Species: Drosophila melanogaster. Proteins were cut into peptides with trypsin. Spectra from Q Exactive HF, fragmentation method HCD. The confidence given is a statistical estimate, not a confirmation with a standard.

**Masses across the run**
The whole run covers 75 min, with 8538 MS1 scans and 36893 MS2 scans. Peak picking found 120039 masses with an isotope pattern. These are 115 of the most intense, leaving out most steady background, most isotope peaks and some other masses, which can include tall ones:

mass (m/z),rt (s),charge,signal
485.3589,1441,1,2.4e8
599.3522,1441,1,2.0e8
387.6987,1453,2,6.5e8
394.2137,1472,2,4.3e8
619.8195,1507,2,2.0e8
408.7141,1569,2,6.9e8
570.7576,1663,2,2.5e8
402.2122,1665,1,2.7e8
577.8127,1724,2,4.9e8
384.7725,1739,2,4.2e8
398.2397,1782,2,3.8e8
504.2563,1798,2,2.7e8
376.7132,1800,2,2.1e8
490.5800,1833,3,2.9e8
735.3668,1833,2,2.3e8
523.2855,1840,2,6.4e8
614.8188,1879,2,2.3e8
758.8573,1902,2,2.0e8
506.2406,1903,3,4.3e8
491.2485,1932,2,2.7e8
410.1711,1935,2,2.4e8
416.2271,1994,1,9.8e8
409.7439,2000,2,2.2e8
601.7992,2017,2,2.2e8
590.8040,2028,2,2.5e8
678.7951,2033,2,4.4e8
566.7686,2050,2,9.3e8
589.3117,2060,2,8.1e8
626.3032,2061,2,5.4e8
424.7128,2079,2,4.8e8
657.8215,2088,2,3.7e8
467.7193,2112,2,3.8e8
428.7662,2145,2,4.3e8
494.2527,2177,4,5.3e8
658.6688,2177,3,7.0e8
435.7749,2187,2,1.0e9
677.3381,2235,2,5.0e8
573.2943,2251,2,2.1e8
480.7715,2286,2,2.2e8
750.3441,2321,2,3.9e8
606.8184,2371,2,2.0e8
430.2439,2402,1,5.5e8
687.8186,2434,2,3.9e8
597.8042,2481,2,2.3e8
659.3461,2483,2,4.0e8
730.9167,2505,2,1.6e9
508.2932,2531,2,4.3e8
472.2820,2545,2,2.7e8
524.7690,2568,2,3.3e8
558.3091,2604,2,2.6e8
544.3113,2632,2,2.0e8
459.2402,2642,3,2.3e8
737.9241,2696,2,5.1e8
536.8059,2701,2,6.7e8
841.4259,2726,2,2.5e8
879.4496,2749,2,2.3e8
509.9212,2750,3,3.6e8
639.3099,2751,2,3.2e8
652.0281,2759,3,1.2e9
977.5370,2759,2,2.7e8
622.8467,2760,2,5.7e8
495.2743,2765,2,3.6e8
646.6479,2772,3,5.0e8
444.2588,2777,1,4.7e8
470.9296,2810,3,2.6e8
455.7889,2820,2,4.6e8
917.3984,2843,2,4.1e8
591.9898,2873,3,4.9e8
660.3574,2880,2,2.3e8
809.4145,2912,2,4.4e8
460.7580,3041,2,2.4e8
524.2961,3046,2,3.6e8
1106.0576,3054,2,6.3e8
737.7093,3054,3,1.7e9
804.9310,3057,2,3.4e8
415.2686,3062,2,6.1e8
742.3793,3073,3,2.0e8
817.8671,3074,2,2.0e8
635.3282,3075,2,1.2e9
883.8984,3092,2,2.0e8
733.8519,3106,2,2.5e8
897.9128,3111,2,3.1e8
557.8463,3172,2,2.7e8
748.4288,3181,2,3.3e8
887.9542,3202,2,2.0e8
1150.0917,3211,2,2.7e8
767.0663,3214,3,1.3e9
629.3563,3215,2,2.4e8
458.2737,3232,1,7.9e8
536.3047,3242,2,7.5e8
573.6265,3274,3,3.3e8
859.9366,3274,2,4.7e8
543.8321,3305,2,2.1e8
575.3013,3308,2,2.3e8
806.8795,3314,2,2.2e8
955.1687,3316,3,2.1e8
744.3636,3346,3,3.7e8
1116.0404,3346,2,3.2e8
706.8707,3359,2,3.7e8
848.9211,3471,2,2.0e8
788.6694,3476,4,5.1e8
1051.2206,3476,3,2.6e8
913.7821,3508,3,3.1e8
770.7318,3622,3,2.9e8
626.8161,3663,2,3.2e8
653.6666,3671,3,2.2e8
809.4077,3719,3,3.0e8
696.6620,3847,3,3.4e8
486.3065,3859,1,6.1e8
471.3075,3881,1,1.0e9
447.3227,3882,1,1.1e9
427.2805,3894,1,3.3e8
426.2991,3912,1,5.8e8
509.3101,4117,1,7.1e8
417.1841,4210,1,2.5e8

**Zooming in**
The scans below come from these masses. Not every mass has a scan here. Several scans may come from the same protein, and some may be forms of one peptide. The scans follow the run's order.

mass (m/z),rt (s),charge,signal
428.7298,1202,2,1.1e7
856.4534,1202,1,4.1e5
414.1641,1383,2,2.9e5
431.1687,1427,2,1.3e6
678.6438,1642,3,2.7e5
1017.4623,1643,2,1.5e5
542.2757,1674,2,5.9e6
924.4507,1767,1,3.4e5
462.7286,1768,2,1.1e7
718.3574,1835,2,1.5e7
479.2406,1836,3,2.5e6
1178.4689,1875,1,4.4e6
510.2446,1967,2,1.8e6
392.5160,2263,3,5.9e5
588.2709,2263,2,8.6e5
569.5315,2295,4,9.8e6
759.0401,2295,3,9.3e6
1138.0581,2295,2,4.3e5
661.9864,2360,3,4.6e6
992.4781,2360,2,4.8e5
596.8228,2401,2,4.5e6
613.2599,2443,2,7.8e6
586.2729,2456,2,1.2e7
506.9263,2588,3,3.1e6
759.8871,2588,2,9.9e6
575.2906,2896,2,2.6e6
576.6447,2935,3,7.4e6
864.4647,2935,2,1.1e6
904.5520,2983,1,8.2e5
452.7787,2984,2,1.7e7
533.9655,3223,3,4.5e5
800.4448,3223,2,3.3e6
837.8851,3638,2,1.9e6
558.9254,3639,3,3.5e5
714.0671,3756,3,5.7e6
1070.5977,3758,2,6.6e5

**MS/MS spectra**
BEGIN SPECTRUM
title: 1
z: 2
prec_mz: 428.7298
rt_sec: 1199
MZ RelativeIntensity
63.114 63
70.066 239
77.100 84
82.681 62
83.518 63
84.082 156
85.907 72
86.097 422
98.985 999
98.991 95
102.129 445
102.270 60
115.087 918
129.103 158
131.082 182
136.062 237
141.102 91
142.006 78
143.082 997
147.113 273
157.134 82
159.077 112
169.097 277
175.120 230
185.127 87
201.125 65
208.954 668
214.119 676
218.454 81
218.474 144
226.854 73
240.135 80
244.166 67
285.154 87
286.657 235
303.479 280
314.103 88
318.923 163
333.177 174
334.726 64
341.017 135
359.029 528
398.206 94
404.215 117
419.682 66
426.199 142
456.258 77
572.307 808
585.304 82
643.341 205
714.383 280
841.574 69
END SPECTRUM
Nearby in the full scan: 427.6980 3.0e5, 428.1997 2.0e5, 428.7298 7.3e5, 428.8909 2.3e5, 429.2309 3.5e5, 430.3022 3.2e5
Fragment matches:
70.066  immonium P
84.082  immonium K-NH3
115.087  a2
129.103  y1-H2O
141.102  AP-CO internal
143.082  b2
147.113  y1
169.097  AP internal
214.119  b3
240.135  AAP internal
285.154  b4
286.657  y6++
333.177  y3
404.215  y4
426.199  PAAGE internal
572.307  y6
643.341  y7
714.383  y8
Best hit: AAAAPAAGEK [0.99]
From: Valine--tRNA ligase (ValRS, A0A0B4KF06)

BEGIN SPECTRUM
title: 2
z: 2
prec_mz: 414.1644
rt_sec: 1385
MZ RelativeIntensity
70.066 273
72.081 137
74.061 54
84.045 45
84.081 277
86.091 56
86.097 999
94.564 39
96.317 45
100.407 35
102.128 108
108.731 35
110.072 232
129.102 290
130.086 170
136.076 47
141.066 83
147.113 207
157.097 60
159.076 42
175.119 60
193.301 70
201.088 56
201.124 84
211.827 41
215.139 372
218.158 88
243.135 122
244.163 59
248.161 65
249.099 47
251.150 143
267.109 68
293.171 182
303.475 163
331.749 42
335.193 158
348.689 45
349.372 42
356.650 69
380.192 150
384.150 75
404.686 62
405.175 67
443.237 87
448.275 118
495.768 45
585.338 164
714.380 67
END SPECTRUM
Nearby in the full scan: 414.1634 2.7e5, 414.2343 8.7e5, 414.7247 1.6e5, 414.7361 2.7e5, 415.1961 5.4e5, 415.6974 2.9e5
Fragment matches: no assignments
Best hit: unassigned
Some peaks fit a peptide that may have been co-isolated: LEHLSTK (2+, m/z 414.23): y1 147.113, b2 243.135, y2 248.161, y3 335.193, b3 380.192, y4 448.275, y5 585.338, y6 714.380

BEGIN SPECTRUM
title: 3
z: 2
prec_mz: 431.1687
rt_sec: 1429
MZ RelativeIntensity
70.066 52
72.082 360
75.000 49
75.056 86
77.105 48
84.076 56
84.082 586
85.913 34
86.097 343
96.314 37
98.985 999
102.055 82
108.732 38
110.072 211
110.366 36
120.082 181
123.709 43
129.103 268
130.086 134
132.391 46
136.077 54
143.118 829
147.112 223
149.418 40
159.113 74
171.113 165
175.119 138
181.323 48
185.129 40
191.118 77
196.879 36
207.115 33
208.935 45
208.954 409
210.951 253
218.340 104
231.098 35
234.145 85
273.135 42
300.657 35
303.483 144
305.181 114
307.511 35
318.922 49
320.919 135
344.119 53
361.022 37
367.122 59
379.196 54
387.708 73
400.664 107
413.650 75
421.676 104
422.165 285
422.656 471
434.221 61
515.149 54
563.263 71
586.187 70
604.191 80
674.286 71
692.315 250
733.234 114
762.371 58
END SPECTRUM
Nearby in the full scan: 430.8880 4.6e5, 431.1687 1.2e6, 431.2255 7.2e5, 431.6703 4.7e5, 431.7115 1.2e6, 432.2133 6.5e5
Fragment matches: no assignments
Best hit: unknown

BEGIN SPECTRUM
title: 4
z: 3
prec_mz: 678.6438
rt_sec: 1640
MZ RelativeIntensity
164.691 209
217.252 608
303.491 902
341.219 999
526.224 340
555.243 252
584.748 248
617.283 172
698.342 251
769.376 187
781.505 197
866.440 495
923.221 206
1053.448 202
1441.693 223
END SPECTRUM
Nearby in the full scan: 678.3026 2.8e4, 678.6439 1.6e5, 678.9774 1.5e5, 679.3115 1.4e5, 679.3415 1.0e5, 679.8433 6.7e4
Fragment matches:
341.219  y3
555.243  b5
698.342  y8
769.376  y9
866.440  y10
Best hit: PEAEQQNDANAPAGAGGDPPK [0.90]
From: Valine--tRNA ligase (ValRS, A0A0B4KF06)

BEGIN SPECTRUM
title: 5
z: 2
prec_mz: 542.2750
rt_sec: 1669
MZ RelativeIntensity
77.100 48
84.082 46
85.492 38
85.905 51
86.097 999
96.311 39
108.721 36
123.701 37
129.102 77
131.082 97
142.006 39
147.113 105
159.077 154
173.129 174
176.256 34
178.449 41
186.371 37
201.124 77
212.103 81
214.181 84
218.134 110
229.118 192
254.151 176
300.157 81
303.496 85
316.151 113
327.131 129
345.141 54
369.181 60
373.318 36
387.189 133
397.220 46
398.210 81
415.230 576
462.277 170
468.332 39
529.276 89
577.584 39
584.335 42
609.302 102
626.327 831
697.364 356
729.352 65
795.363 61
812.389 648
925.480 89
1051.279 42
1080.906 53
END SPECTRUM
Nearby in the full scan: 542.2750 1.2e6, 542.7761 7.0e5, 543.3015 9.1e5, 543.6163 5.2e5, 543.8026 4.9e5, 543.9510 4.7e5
Fragment matches:
84.082  immonium K-NH3
86.097  immonium L/I
129.102  y1-H2O
131.082  a2
147.113  y1
159.077  b2
173.129  SI-CO internal
201.124  SI internal
212.103  PN internal
229.118  ID internal
254.151  b3-H2O
300.157  IDA internal
316.151  SID internal
369.181  b4-H2O
387.189  b4
397.220  y4-H2O
398.210  y4-NH3
415.230  y4
529.276  y5
609.302  y6-NH3
626.327  y6
697.364  y7
795.363  y8-NH3
812.389  y8
925.480  y9
Best hit: ASIDAPNPNGK [0.99]
From: Valine--tRNA ligase (ValRS, A0A0B4KF06)

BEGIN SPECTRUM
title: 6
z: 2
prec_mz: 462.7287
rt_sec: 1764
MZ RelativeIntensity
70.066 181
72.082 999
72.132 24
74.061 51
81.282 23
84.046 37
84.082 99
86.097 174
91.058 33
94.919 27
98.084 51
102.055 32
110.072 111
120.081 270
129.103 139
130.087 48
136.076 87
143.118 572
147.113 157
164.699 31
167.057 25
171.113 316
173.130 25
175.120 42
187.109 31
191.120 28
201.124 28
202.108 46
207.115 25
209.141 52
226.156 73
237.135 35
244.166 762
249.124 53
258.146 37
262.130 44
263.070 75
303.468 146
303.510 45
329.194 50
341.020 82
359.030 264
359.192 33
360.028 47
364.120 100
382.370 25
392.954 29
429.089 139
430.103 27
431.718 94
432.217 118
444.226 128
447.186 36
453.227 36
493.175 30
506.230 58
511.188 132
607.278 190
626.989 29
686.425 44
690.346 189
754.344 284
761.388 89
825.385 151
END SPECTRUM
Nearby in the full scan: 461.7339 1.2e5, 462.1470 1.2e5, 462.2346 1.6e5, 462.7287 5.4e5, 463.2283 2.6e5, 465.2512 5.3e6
Fragment matches:
70.066  immonium P
72.082  immonium V
74.061  immonium T
84.082  immonium K-NH3
120.081  immonium F
129.103  y1-H2O
130.087  y1-NH3
143.118  a2
147.113  y1
171.113  b2
226.156  y2-H2O
244.166  y2
249.124  FT internal
263.070  M[+15.9949]D internal
359.192  y3
364.120  TM[+15.9949]D internal
506.230  y4
511.188  FTM[+15.9949]D internal
607.278  y5
690.346  y6-CH4SO
754.344  y6
761.388  y7-CH4SO
825.385  y7
Best hit: VAFTM[+15.9949]DPK [0.99]
From: Valine--tRNA ligase (ValRS, A0A0B4KF06)

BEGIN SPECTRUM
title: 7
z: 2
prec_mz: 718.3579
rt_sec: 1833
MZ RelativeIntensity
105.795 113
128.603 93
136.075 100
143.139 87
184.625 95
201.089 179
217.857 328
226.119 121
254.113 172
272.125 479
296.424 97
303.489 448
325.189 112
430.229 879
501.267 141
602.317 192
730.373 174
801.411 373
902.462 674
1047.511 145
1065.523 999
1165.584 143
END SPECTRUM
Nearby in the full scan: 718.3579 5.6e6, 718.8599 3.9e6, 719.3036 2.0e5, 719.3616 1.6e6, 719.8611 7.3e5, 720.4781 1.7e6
Fragment matches:
136.075  immonium Y
201.089  b2
226.119  APG internal
254.113  b3-H2O
272.125  b3
430.229  y4
501.267  y5
602.317  y6
730.373  y7
801.411  y8
902.462  y9
1047.511  y10-H2O
1065.523  y10
Best hit: EAAVYTAQTAPGEK [0.99]
From: Valine--tRNA ligase (ValRS, A0A0B4KF06)

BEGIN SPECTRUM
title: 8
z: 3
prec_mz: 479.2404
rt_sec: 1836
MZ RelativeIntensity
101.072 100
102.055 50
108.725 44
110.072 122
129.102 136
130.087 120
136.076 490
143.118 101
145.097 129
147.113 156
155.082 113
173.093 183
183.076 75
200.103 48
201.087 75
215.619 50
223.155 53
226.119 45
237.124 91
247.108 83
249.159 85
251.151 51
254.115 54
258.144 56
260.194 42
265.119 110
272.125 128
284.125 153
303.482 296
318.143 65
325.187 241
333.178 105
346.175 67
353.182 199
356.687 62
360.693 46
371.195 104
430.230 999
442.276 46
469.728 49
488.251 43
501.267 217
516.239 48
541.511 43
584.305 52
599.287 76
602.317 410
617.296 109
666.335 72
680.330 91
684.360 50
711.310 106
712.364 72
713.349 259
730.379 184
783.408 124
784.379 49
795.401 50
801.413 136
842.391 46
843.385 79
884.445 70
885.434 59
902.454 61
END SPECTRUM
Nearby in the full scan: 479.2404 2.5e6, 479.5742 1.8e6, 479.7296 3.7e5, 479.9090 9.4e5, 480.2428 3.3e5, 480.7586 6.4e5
The same neutral mass as scan 7, in a different charge state and at about the same time. The peaks in common include scan 7's b2, b3, y4, y5, y6, y7, y8 and y9.
Fragment matches:
101.072  immonium Q
102.055  a1
129.102  y1-H2O
130.087  y1-NH3
136.076  immonium Y
147.113  y1
155.082  PG internal
173.093  a2
183.076  b2-H2O
200.103  AQ internal
201.087  b2
215.619  y4++
226.119  APG internal
237.124  YT-CO internal
247.108  YT-H2O internal
254.115  b3-H2O
258.144  y2-H2O
265.119  YT internal
272.125  b3
284.125  PGE internal
333.178  y3
353.182  b4-H2O
356.687  y7-H2O++
371.195  b4
430.230  y4
501.267  y5
516.239  b5-H2O
584.305  y6-H2O
602.317  y6
617.296  b6-H2O
712.364  y7-H2O
713.349  y7-NH3
730.379  y7
783.408  y8-H2O
784.379  y8-NH3
801.413  y8
884.445  y9-H2O
885.434  y9-NH3
902.454  y9
Best hit: EAAVYTAQTAPGEK [0.99]
From: Valine--tRNA ligase (ValRS, A0A0B4KF06)

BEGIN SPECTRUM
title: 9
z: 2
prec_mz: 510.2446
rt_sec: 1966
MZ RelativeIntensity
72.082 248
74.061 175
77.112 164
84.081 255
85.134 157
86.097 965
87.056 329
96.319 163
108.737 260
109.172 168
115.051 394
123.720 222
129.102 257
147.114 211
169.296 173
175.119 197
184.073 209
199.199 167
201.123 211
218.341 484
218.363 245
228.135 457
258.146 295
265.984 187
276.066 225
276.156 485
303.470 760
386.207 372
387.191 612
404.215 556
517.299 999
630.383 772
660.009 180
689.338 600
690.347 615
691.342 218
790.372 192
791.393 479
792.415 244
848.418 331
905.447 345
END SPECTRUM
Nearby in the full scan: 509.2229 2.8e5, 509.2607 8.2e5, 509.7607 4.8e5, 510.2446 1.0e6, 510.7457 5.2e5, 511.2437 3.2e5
Fragment matches:
84.081  immonium K-NH3
86.097  immonium L/I
87.056  a2
115.051  b2
129.102  y1-H2O
147.114  y1
258.146  y2-H2O
276.066  GGC[+58.0055] internal
276.156  y2
386.207  y3-H2O
387.191  y3-NH3
404.215  y3
517.299  y4
630.383  y5
791.393  y6
848.418  y7
905.447  y8
Best hit: GGGGC[+58.0055]LLQEK [0.90]
From: ribose-5-phosphate isomerase (CG30410, A9UNB7)

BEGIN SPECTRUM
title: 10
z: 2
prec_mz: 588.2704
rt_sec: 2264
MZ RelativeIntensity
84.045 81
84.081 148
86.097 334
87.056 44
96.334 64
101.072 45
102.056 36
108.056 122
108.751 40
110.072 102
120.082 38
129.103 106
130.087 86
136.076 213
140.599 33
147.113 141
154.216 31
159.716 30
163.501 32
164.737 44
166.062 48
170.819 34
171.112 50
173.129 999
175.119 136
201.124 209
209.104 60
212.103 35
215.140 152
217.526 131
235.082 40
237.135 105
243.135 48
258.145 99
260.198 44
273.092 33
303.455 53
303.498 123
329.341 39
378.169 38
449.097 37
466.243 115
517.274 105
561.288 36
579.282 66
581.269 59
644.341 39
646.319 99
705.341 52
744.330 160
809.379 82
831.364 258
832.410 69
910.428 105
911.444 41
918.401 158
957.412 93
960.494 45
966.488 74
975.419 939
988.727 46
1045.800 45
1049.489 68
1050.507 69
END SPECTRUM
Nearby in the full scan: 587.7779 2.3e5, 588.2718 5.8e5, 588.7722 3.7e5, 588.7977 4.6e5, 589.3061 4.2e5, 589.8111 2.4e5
Fragment matches:
86.097  immonium L/I
136.076  immonium Y
171.112  LG internal
173.129  a2
175.119  y1
201.124  b2
258.145  b3
466.243  y3
581.269  y4
744.330  y5
831.364  y6
918.401  y7
957.412  y8-H2O
975.419  y8
Best hit: SLGSSYDW[+3.9949]TR [0.90]
From: Valine--tRNA ligase (ValRS, A0A0B4KF06)

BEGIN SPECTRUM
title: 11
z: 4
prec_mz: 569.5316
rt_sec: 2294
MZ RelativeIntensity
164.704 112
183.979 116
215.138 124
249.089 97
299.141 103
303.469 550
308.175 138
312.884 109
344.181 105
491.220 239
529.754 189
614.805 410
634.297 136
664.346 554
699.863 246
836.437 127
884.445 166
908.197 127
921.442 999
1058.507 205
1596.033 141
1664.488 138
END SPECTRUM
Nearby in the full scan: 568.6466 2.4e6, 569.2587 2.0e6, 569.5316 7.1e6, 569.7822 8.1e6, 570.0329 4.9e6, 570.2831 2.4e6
Fragment matches:
215.138  a2
249.089  TM[+15.9949] internal
308.175  AVH internal
344.181  b3
491.220  b4
529.754  y8++
614.805  y10++
664.346  y11++
699.863  y12++
884.445  y16-NH3++
921.442  y7
1058.507  y8
Best hit: IETM[+15.9949]LGDTAVAVHPQDDRYK [0.90]
From: Valine--tRNA ligase (ValRS, A0A0B4KF06)

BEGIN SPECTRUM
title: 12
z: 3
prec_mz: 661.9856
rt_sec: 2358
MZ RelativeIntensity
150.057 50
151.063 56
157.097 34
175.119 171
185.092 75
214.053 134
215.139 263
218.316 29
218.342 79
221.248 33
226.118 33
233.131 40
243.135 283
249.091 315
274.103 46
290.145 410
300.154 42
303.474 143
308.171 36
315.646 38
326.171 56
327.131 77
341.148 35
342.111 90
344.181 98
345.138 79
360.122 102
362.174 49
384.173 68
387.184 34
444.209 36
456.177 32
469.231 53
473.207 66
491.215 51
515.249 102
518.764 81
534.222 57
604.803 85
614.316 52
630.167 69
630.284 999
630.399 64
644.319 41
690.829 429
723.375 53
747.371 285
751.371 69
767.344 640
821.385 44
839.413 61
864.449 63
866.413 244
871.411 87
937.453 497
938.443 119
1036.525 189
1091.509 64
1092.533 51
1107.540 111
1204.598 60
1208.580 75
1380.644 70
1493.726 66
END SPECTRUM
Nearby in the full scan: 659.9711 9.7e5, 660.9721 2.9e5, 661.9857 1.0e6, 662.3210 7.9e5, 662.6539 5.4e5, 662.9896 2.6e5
Against scan 11, the neutral mass is about 291.16 Da lighter. The peaks in common include that scan's b3 and b4. Moved by the same mass, divided by the ion's charge: that scan's y7 to 630.284 (y5 here), y8 to 767.344 (y6 here), y8++ to 384.173 (y6++ here), y10++ to 469.231 (y8++ here), y11++ to 518.764 (y9++ here).
Fragment matches:
175.119  y1
215.139  a2
226.118  PQ internal
243.135  b2
249.091  TM[+15.9949] internal
274.103  GDT internal
290.145  y2
308.171  AVH internal
315.646  y5++
326.171  b3-H2O
341.148  PQD internal
344.181  b3
345.138  GDTA internal
362.174  TM[+15.9949]L internal
384.173  y6++
387.184  LGDT internal
469.231  y8++
473.207  b4-H2O
491.215  b4
518.764  y9++
604.803  y11++
630.284  y5
690.829  y13++
747.371  y14++
767.344  y6
839.413  y16-CH4SO++
866.413  y7
871.411  y16++
937.453  y8
1036.525  y9
1107.540  y10
1208.580  y11
1380.644  y13
1493.726  y14
Best hit: IETM[+15.9949]LGDTAVAVHPQDDR [0.99]
From: Valine--tRNA ligase (ValRS, A0A0B4KF06)

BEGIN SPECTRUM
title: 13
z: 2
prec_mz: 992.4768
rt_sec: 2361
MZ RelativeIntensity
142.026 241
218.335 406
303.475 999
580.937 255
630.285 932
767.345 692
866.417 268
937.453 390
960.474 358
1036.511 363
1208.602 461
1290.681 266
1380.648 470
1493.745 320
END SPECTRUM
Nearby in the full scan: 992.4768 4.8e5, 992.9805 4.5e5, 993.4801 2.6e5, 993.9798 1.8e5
The same neutral mass as scan 12, in a different charge state and at about the same time. Shared peaks include that scan's y5, y6, y7, y8, y9, y11, y13 and y14.
Fragment matches:
630.285  y5
767.345  y6
866.417  y7
937.453  y8
960.474  parent-CH4SO++
1036.511  y9
1208.602  y11
1380.648  y13
1493.745  y14
Best hit: IETM[+15.9949]LGDTAVAVHPQDDR [0.90]
From: Valine--tRNA ligase (ValRS, A0A0B4KF06)

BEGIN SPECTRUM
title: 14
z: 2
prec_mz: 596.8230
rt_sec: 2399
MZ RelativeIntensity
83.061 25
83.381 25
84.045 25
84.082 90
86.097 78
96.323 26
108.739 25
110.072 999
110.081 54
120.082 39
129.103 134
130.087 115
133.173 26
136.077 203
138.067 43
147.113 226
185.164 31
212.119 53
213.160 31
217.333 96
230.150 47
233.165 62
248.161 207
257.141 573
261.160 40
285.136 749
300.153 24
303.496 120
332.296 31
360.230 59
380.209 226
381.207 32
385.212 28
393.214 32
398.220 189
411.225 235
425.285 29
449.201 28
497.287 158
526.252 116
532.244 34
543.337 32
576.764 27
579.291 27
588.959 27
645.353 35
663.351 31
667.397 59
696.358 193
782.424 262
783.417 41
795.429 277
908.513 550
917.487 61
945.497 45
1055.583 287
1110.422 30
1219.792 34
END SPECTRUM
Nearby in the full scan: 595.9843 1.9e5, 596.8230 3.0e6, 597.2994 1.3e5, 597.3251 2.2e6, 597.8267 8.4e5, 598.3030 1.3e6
Fragment matches:
84.082  immonium K-NH3
86.097  immonium L/I
110.072  immonium H
120.082  immonium F
129.103  y1-H2O
130.087  y1-NH3
136.077  immonium Y
147.113  y1
185.164  IV-CO internal
213.160  IV internal
230.150  y2-H2O
233.165  FI-CO internal
248.161  y2
257.141  a2
261.160  FI internal
285.136  b2
360.230  FIV internal
380.209  b3-H2O
385.212  VVAD internal
393.214  y3-H2O
398.220  b3
411.225  y3
497.287  b4
526.252  y4
667.397  b6
696.358  y6
782.424  b7
795.429  y7
908.513  y8
1055.583  y9
Best hit: HFIVVADYTK [0.99]
From: ribose-5-phosphate isomerase (CG30410, A9UNB7)

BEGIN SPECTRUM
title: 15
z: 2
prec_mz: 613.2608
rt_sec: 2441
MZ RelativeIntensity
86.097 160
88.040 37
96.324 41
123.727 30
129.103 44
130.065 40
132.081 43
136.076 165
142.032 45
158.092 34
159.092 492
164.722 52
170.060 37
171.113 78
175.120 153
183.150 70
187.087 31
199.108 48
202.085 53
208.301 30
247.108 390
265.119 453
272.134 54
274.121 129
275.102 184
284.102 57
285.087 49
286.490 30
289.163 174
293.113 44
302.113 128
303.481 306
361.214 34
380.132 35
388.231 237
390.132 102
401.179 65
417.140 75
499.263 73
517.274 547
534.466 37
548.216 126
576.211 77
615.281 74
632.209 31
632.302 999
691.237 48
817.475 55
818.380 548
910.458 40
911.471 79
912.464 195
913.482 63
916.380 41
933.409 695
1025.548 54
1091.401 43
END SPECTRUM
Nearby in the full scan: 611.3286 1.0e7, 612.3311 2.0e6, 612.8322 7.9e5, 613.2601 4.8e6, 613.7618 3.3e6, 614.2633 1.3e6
Fragment matches:
88.040  immonium D
136.076  immonium Y
158.092  y1-NH3
159.092  immonium W
175.120  y1
265.119  a2
272.134  y2-NH3
274.121  DW-CO internal
275.102  b2-H2O
289.163  y2
293.113  b2
302.113  DW internal
388.231  y3
390.132  b3-H2O
401.179  y6-NH3++
417.140  DWD internal
499.263  y4-H2O
517.274  y4
576.211  b4-H2O
615.281  y5-NH3
632.302  y5
691.237  b5-H2O
818.380  y6
916.380  y7-NH3
933.409  y7
Best hit: EYDWDEVNR [0.99]
From: ribose-5-phosphate isomerase (CG30410, A9UNB7)

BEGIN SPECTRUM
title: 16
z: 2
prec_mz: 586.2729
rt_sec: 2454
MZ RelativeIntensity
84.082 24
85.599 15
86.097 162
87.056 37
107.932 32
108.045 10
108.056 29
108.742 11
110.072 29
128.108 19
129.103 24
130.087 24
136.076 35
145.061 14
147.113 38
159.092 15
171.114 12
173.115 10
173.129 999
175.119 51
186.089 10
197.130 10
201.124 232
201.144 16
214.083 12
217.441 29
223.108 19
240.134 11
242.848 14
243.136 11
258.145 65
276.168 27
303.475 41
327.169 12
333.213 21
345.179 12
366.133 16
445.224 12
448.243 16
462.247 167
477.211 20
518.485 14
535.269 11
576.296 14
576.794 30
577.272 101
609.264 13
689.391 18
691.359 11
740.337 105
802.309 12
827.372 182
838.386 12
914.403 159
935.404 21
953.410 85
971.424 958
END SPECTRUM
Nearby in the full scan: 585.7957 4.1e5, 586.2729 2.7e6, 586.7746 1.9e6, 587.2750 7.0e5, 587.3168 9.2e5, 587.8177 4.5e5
Compared with scan 10, the neutral mass is about 3.99 Da lighter. Recurring here: that scan's b2, b3 and y1. Moved by the same mass: that scan's y3 to 462.247, y4 to 577.272, y5 to 740.337, y6 to 827.372, y7 to 914.403.
Fragment matches:
86.097  immonium L/I
136.076  immonium Y
145.061  GS internal
159.092  immonium W
171.114  LG internal
173.129  a2
175.119  y1
201.124  b2
240.134  b3-H2O
258.145  b3
276.168  y2
327.169  b4-H2O
345.179  b4
366.133  SYD internal
445.224  y3-NH3
462.247  y3
477.211  y8-H2O++
577.272  y4
740.337  y5
827.372  y6
914.403  y7
953.410  y8-H2O
971.424  y8
Best hit: SLGSSYDWTR [0.99]
From: Valine--tRNA ligase (ValRS, A0A0B4KF06)

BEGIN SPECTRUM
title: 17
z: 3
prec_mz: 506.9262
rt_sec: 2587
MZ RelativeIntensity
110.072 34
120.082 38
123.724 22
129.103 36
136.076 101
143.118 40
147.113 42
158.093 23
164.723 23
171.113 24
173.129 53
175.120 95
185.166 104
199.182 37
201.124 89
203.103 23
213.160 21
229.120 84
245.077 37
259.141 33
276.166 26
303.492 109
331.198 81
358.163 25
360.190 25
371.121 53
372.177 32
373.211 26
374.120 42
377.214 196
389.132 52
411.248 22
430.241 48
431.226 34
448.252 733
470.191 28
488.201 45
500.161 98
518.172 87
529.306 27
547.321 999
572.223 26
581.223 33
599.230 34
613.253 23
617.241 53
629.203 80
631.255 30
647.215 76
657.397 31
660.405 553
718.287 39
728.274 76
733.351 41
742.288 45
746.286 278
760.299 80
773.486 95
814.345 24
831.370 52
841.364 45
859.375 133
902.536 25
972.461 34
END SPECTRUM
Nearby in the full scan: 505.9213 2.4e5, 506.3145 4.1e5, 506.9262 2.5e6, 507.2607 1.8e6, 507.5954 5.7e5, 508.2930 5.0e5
Fragment matches:
143.118  VA-CO internal
158.093  y1-NH3
171.113  VA internal
175.120  y1
185.166  IV-CO internal
201.124  a2
203.103  TT internal
213.160  IV internal
229.120  b2
245.077  DE internal
259.141  y2-NH3
276.166  y2
360.190  y3-NH3
372.177  EEI internal
373.211  VATT internal
374.120  DEE internal
377.214  y3
389.132  EGSD internal
430.241  y4-H2O
431.226  y4-NH3
448.252  y4
470.191  b5-H2O
488.201  b5
529.306  y5-H2O
547.321  y5
599.230  b6-H2O
617.241  b6
660.405  y6
718.287  a7
728.274  b7-H2O
746.286  b7
773.486  y7
831.370  a8
841.364  b8-H2O
859.375  b8
902.536  y8
972.461  b9
Best hit: VEGSDEEIIVATTR [0.99]
From: Valine--tRNA ligase (ValRS, A0A0B4KF06)

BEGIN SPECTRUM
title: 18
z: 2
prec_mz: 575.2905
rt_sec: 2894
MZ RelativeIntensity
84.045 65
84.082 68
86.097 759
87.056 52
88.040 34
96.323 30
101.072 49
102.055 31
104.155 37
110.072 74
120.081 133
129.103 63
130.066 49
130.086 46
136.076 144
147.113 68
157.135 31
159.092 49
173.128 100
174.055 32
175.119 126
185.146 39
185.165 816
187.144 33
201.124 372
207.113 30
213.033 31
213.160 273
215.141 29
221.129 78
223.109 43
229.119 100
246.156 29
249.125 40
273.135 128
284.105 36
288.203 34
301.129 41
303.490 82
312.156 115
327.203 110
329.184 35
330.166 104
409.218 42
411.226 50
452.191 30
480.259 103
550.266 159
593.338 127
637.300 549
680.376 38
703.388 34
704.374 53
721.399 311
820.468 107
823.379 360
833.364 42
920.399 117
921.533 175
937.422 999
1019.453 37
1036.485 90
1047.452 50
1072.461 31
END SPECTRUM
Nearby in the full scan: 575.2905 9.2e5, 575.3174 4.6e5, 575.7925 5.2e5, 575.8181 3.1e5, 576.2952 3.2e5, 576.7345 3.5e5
Fragment matches:
86.097  immonium L/I
87.056  immonium N
159.092  immonium W
175.119  y1
185.165  a2
187.144  TL-CO internal
213.160  b2
215.141  TL internal
273.135  NW-CO internal
288.203  y2
301.129  NW internal
327.203  b3
550.266  y4
637.300  y5
823.379  y6
920.399  y7-NH3
937.422  y7
1036.485  y8
Best hit: LVNWSC[+58.0055]TLR [0.90]
From: Valine--tRNA ligase (ValRS, A0A0B4KF06)

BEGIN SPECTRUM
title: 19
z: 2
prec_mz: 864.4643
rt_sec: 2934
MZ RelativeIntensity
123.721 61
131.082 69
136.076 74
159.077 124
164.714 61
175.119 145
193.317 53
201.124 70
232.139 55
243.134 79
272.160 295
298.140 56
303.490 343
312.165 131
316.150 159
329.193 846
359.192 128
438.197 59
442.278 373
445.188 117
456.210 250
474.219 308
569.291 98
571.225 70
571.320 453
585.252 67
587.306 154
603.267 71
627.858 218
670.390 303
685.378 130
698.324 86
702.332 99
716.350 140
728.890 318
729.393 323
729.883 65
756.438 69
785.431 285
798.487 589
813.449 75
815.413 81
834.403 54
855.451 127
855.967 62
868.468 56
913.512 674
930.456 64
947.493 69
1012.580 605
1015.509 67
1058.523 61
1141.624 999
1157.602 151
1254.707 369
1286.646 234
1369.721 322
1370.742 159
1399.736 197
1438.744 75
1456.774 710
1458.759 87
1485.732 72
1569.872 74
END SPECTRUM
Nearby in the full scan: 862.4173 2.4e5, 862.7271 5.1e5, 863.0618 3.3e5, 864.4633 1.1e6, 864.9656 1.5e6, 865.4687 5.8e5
Fragment matches:
131.082  a2
159.077  b2
175.119  y1
201.124  IS internal
232.139  y2
243.134  IE internal
272.160  b3
298.140  ISD-H2O internal
312.165  y3-NH3
316.150  ISD internal
329.193  y3
359.192  b4
442.278  y4
456.210  b5-H2O
474.219  b5
569.291  b6-H2O
571.320  y5
587.306  b6
627.858  y11++
670.390  y6
685.378  y12++
716.350  b7
728.890  y13++
729.393  y13++ 13C
785.431  y14++
798.487  y7
815.413  b8
855.451  parent-H2O++
913.512  y8
930.456  b9
1012.580  y9
1058.523  b10
1141.624  y10
1157.602  b11
1254.707  y11
1286.646  b12
1369.721  y12
1399.736  b13
1438.744  y13-H2O
1456.774  y13
1569.872  y14
Best hit: SAISDIEVDKVEIPGR [0.99]
From: Valine--tRNA ligase (ValRS, A0A0B4KF06)

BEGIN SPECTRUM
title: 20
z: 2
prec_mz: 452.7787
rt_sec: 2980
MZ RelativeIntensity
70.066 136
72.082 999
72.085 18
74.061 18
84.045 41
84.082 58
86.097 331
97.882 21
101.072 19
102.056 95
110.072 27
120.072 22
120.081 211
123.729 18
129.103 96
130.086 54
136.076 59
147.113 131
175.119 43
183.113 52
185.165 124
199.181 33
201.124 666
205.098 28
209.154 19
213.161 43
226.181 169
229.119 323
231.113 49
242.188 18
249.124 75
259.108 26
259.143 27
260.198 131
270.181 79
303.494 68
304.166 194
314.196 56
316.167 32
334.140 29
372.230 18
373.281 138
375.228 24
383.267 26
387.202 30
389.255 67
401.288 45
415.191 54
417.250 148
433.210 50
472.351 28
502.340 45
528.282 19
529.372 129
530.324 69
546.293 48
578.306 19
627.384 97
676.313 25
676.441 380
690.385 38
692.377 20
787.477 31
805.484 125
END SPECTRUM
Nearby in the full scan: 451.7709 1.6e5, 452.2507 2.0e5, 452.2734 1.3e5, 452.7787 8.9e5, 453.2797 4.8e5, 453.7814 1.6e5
Fragment matches:
72.082  immonium V
84.045  immonium E-H2O
84.082  immonium K-NH3
86.097  immonium L/I
102.056  immonium E
120.081  immonium F
129.103  y1-H2O
130.086  y1-NH3
147.113  y1
185.165  VL-CO internal
201.124  a2
205.098  FG internal
213.161  VL internal
229.119  b2
242.188  y2-H2O
260.198  y2
270.181  GVL internal
304.166  FGV internal
334.140  EFG internal
373.281  y3
383.267  GVLI internal
417.250  FGVL internal
433.210  b4
472.351  y4
529.372  y5
676.441  y6
787.477  y7-H2O
805.484  y7
Best hit: VEFGVLIK [0.99]
From: Valine--tRNA ligase (ValRS, A0A0B4KF06)

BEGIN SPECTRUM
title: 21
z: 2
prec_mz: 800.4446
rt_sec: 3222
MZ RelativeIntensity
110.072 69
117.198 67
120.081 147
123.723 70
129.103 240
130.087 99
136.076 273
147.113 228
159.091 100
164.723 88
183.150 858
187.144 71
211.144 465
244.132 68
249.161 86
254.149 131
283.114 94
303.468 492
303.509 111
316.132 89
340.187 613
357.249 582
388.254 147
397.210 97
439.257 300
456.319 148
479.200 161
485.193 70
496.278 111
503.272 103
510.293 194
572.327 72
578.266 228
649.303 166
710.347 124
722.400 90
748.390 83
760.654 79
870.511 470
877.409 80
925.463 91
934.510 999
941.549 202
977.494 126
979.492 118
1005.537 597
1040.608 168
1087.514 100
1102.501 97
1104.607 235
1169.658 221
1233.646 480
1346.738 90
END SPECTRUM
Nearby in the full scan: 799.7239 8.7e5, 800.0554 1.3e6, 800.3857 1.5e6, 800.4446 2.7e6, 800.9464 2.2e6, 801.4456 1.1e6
Fragment matches:
129.103  a2
130.087  y1-NH3
136.076  immonium Y
147.113  y1
254.149  b3
316.132  APM[+15.9949] internal
340.187  PIE internal
357.249  y3
397.210  EVAP internal
439.257  VPIE internal
456.319  y4
496.278  b5
503.272  y9++
510.293  PIEVA internal
578.266  PM[+15.9949]AYV internal
722.400  y13++
870.511  y8-CH4SO
934.510  y8
941.549  y9-CH4SO
1005.537  y9
1040.608  y10-CH4SO
1104.607  y10
1169.658  y11-CH4SO
1233.646  y11
1346.738  y12
Best hit: GVPIEVAPM[+15.9949]AYVPIK [0.99]
From: ribose-5-phosphate isomerase (CG30410, A9UNB7)

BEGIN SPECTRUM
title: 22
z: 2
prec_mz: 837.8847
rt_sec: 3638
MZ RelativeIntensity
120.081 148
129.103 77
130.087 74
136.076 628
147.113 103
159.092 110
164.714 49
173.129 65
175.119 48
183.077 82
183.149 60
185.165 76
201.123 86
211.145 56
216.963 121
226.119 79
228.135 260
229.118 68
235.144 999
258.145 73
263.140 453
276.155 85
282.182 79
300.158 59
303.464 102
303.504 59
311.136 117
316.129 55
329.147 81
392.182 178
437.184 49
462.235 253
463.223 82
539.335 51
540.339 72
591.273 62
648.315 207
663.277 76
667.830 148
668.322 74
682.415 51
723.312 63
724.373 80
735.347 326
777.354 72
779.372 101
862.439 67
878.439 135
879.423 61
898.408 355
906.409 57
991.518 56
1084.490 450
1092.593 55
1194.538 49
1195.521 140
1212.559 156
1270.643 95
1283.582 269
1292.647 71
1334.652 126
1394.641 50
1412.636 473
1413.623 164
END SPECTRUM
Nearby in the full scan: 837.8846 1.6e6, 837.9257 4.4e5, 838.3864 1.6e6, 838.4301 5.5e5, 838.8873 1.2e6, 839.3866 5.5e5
Fragment matches:
129.103  y1-H2O
130.087  y1-NH3
136.076  immonium Y
147.113  y1
159.092  immonium W
201.123  VE-CO internal
229.118  VE internal
235.144  a2
258.145  y2-H2O
263.140  b2
276.155  y2
300.158  VEA internal
311.136  EAQ-H2O internal
316.129  WE internal
329.147  EAQ internal
392.182  b3
437.184  WYS internal
462.235  y3
463.223  b4
591.273  b5
648.315  y4
735.347  y5
777.354  b6
898.408  y6
1084.490  y7
1194.538  y8-H2O
1195.521  b9-H2O
1212.559  y8
1283.582  y9
1412.636  y10
Best hit: YVEAQWYSWWEK [0.99]
From: Valine--tRNA ligase (ValRS, A0A0B4KF06)

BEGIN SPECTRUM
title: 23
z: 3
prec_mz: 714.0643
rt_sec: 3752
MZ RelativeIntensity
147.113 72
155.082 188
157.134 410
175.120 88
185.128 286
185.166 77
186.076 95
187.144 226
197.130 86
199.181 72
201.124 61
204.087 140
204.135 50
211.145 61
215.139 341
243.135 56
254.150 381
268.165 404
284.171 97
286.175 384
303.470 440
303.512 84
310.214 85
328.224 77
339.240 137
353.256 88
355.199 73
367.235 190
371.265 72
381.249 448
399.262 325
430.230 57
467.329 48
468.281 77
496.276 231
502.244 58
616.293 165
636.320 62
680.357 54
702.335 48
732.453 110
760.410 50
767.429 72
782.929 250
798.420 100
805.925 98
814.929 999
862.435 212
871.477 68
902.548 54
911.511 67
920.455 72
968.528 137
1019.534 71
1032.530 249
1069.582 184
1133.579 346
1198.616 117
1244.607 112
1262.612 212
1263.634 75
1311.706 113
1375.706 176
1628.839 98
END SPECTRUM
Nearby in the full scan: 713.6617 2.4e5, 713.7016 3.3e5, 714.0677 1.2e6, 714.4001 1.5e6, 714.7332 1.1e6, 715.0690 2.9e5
Fragment matches:
147.113  y1
155.082  PG internal
157.134  a2
185.128  b2
187.144  IT-CO internal
197.130  IT-H2O internal
211.145  IP internal
215.139  IT internal
243.135  LE internal
254.150  PGV internal
268.165  b3-H2O
284.171  y2
286.175  b3
310.214  ITL-H2O internal
328.224  ITL internal
367.235  IPGV internal
371.265  a4
381.249  b4-H2O
399.262  b4
496.276  PGVLE internal
502.244  y4
616.293  y5
782.929  y15-CH4SO++
805.925  y15-H2O++
814.929  y15++
862.435  y7
871.477  y16++
911.511  y8-CH4SO
968.528  y9-CH4SO
1032.530  y9
1069.582  y10-CH4SO
1133.579  y10
1198.616  y11-CH4SO
1244.607  y11-H2O
1262.612  y11
1311.706  y12-CH4SO
1375.706  y12
1628.839  y15
Best hit: AITLIPGVLETGLFVNM[+15.9949]AHK [0.99]
From: ribose-5-phosphate isomerase (CG30410, A9UNB7)

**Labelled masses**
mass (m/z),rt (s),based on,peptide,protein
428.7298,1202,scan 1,AAAAPAAGEK,ValRS
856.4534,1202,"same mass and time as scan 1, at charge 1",AAAAPAAGEK,ValRS
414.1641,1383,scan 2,unknown,-
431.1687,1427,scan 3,unknown,-
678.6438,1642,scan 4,PEAEQQNDANAPAGAGGDPPK,ValRS
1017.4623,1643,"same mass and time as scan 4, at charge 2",PEAEQQNDANAPAGAGGDPPK,ValRS
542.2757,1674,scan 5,ASIDAPNPNGK,ValRS
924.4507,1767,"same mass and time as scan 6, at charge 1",VAFTM[+15.9949]DPK,ValRS
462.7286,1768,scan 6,VAFTM[+15.9949]DPK,ValRS
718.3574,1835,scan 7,EAAVYTAQTAPGEK,ValRS
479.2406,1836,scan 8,EAAVYTAQTAPGEK,ValRS
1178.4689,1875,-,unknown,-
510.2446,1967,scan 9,GGGGC[+58.0055]LLQEK,ribose-5-phosphate isomerase (A9UNB7)
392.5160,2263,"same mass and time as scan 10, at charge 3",SLGSSYDW[+3.9949]TR,ValRS
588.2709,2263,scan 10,SLGSSYDW[+3.9949]TR,ValRS
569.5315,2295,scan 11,IETM[+15.9949]LGDTAVAVHPQDDRYK,ValRS
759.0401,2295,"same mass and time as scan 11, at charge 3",IETM[+15.9949]LGDTAVAVHPQDDRYK,ValRS
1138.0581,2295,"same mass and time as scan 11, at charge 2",IETM[+15.9949]LGDTAVAVHPQDDRYK,ValRS
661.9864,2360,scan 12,IETM[+15.9949]LGDTAVAVHPQDDR,ValRS
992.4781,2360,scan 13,IETM[+15.9949]LGDTAVAVHPQDDR,ValRS
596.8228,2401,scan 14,HFIVVADYTK,ribose-5-phosphate isomerase (A9UNB7)
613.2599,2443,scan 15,EYDWDEVNR,ribose-5-phosphate isomerase (A9UNB7)
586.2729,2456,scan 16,SLGSSYDWTR,ValRS
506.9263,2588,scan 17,VEGSDEEIIVATTR,ValRS
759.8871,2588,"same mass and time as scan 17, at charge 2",VEGSDEEIIVATTR,ValRS
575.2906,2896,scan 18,LVNWSC[+58.0055]TLR,ValRS
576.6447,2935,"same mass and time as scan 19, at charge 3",SAISDIEVDKVEIPGR,ValRS
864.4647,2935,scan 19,SAISDIEVDKVEIPGR,ValRS
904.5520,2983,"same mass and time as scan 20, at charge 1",VEFGVLIK,ValRS
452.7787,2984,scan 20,VEFGVLIK,ValRS
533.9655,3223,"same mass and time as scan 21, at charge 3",GVPIEVAPM[+15.9949]AYVPIK,ribose-5-phosphate isomerase (A9UNB7)
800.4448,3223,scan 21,GVPIEVAPM[+15.9949]AYVPIK,ribose-5-phosphate isomerase (A9UNB7)
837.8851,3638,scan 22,YVEAQWYSWWEK,ValRS
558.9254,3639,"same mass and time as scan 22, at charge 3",YVEAQWYSWWEK,ValRS
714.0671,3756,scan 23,AITLIPGVLETGLFVNM[+15.9949]AHK,ribose-5-phosphate isomerase (A9UNB7)
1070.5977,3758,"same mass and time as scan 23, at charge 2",AITLIPGVLETGLFVNM[+15.9949]AHK,ribose-5-phosphate isomerase (A9UNB7)

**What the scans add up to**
- Scans 1, 4, 5, 6, 7, 8, 10, 11, 12, 13, 16, 17, 18, 19, 20 and 22: 13 peptides of Valine--tRNA ligase (ValRS, A0A0B4KF06). These scans cover residues 2-22, 48-57, 70-83, 98-109, 120-130, 227-244, 268-292, 304-311 and 316-349 of its 1055 residues.
- Scans 9, 14, 15, 21 and 23: 5 peptides of ribose-5-phosphate isomerase (CG30410, A9UNB7). These scans cover residues 144-153, 161-170, 182-196 and 237-265 of its 280 residues.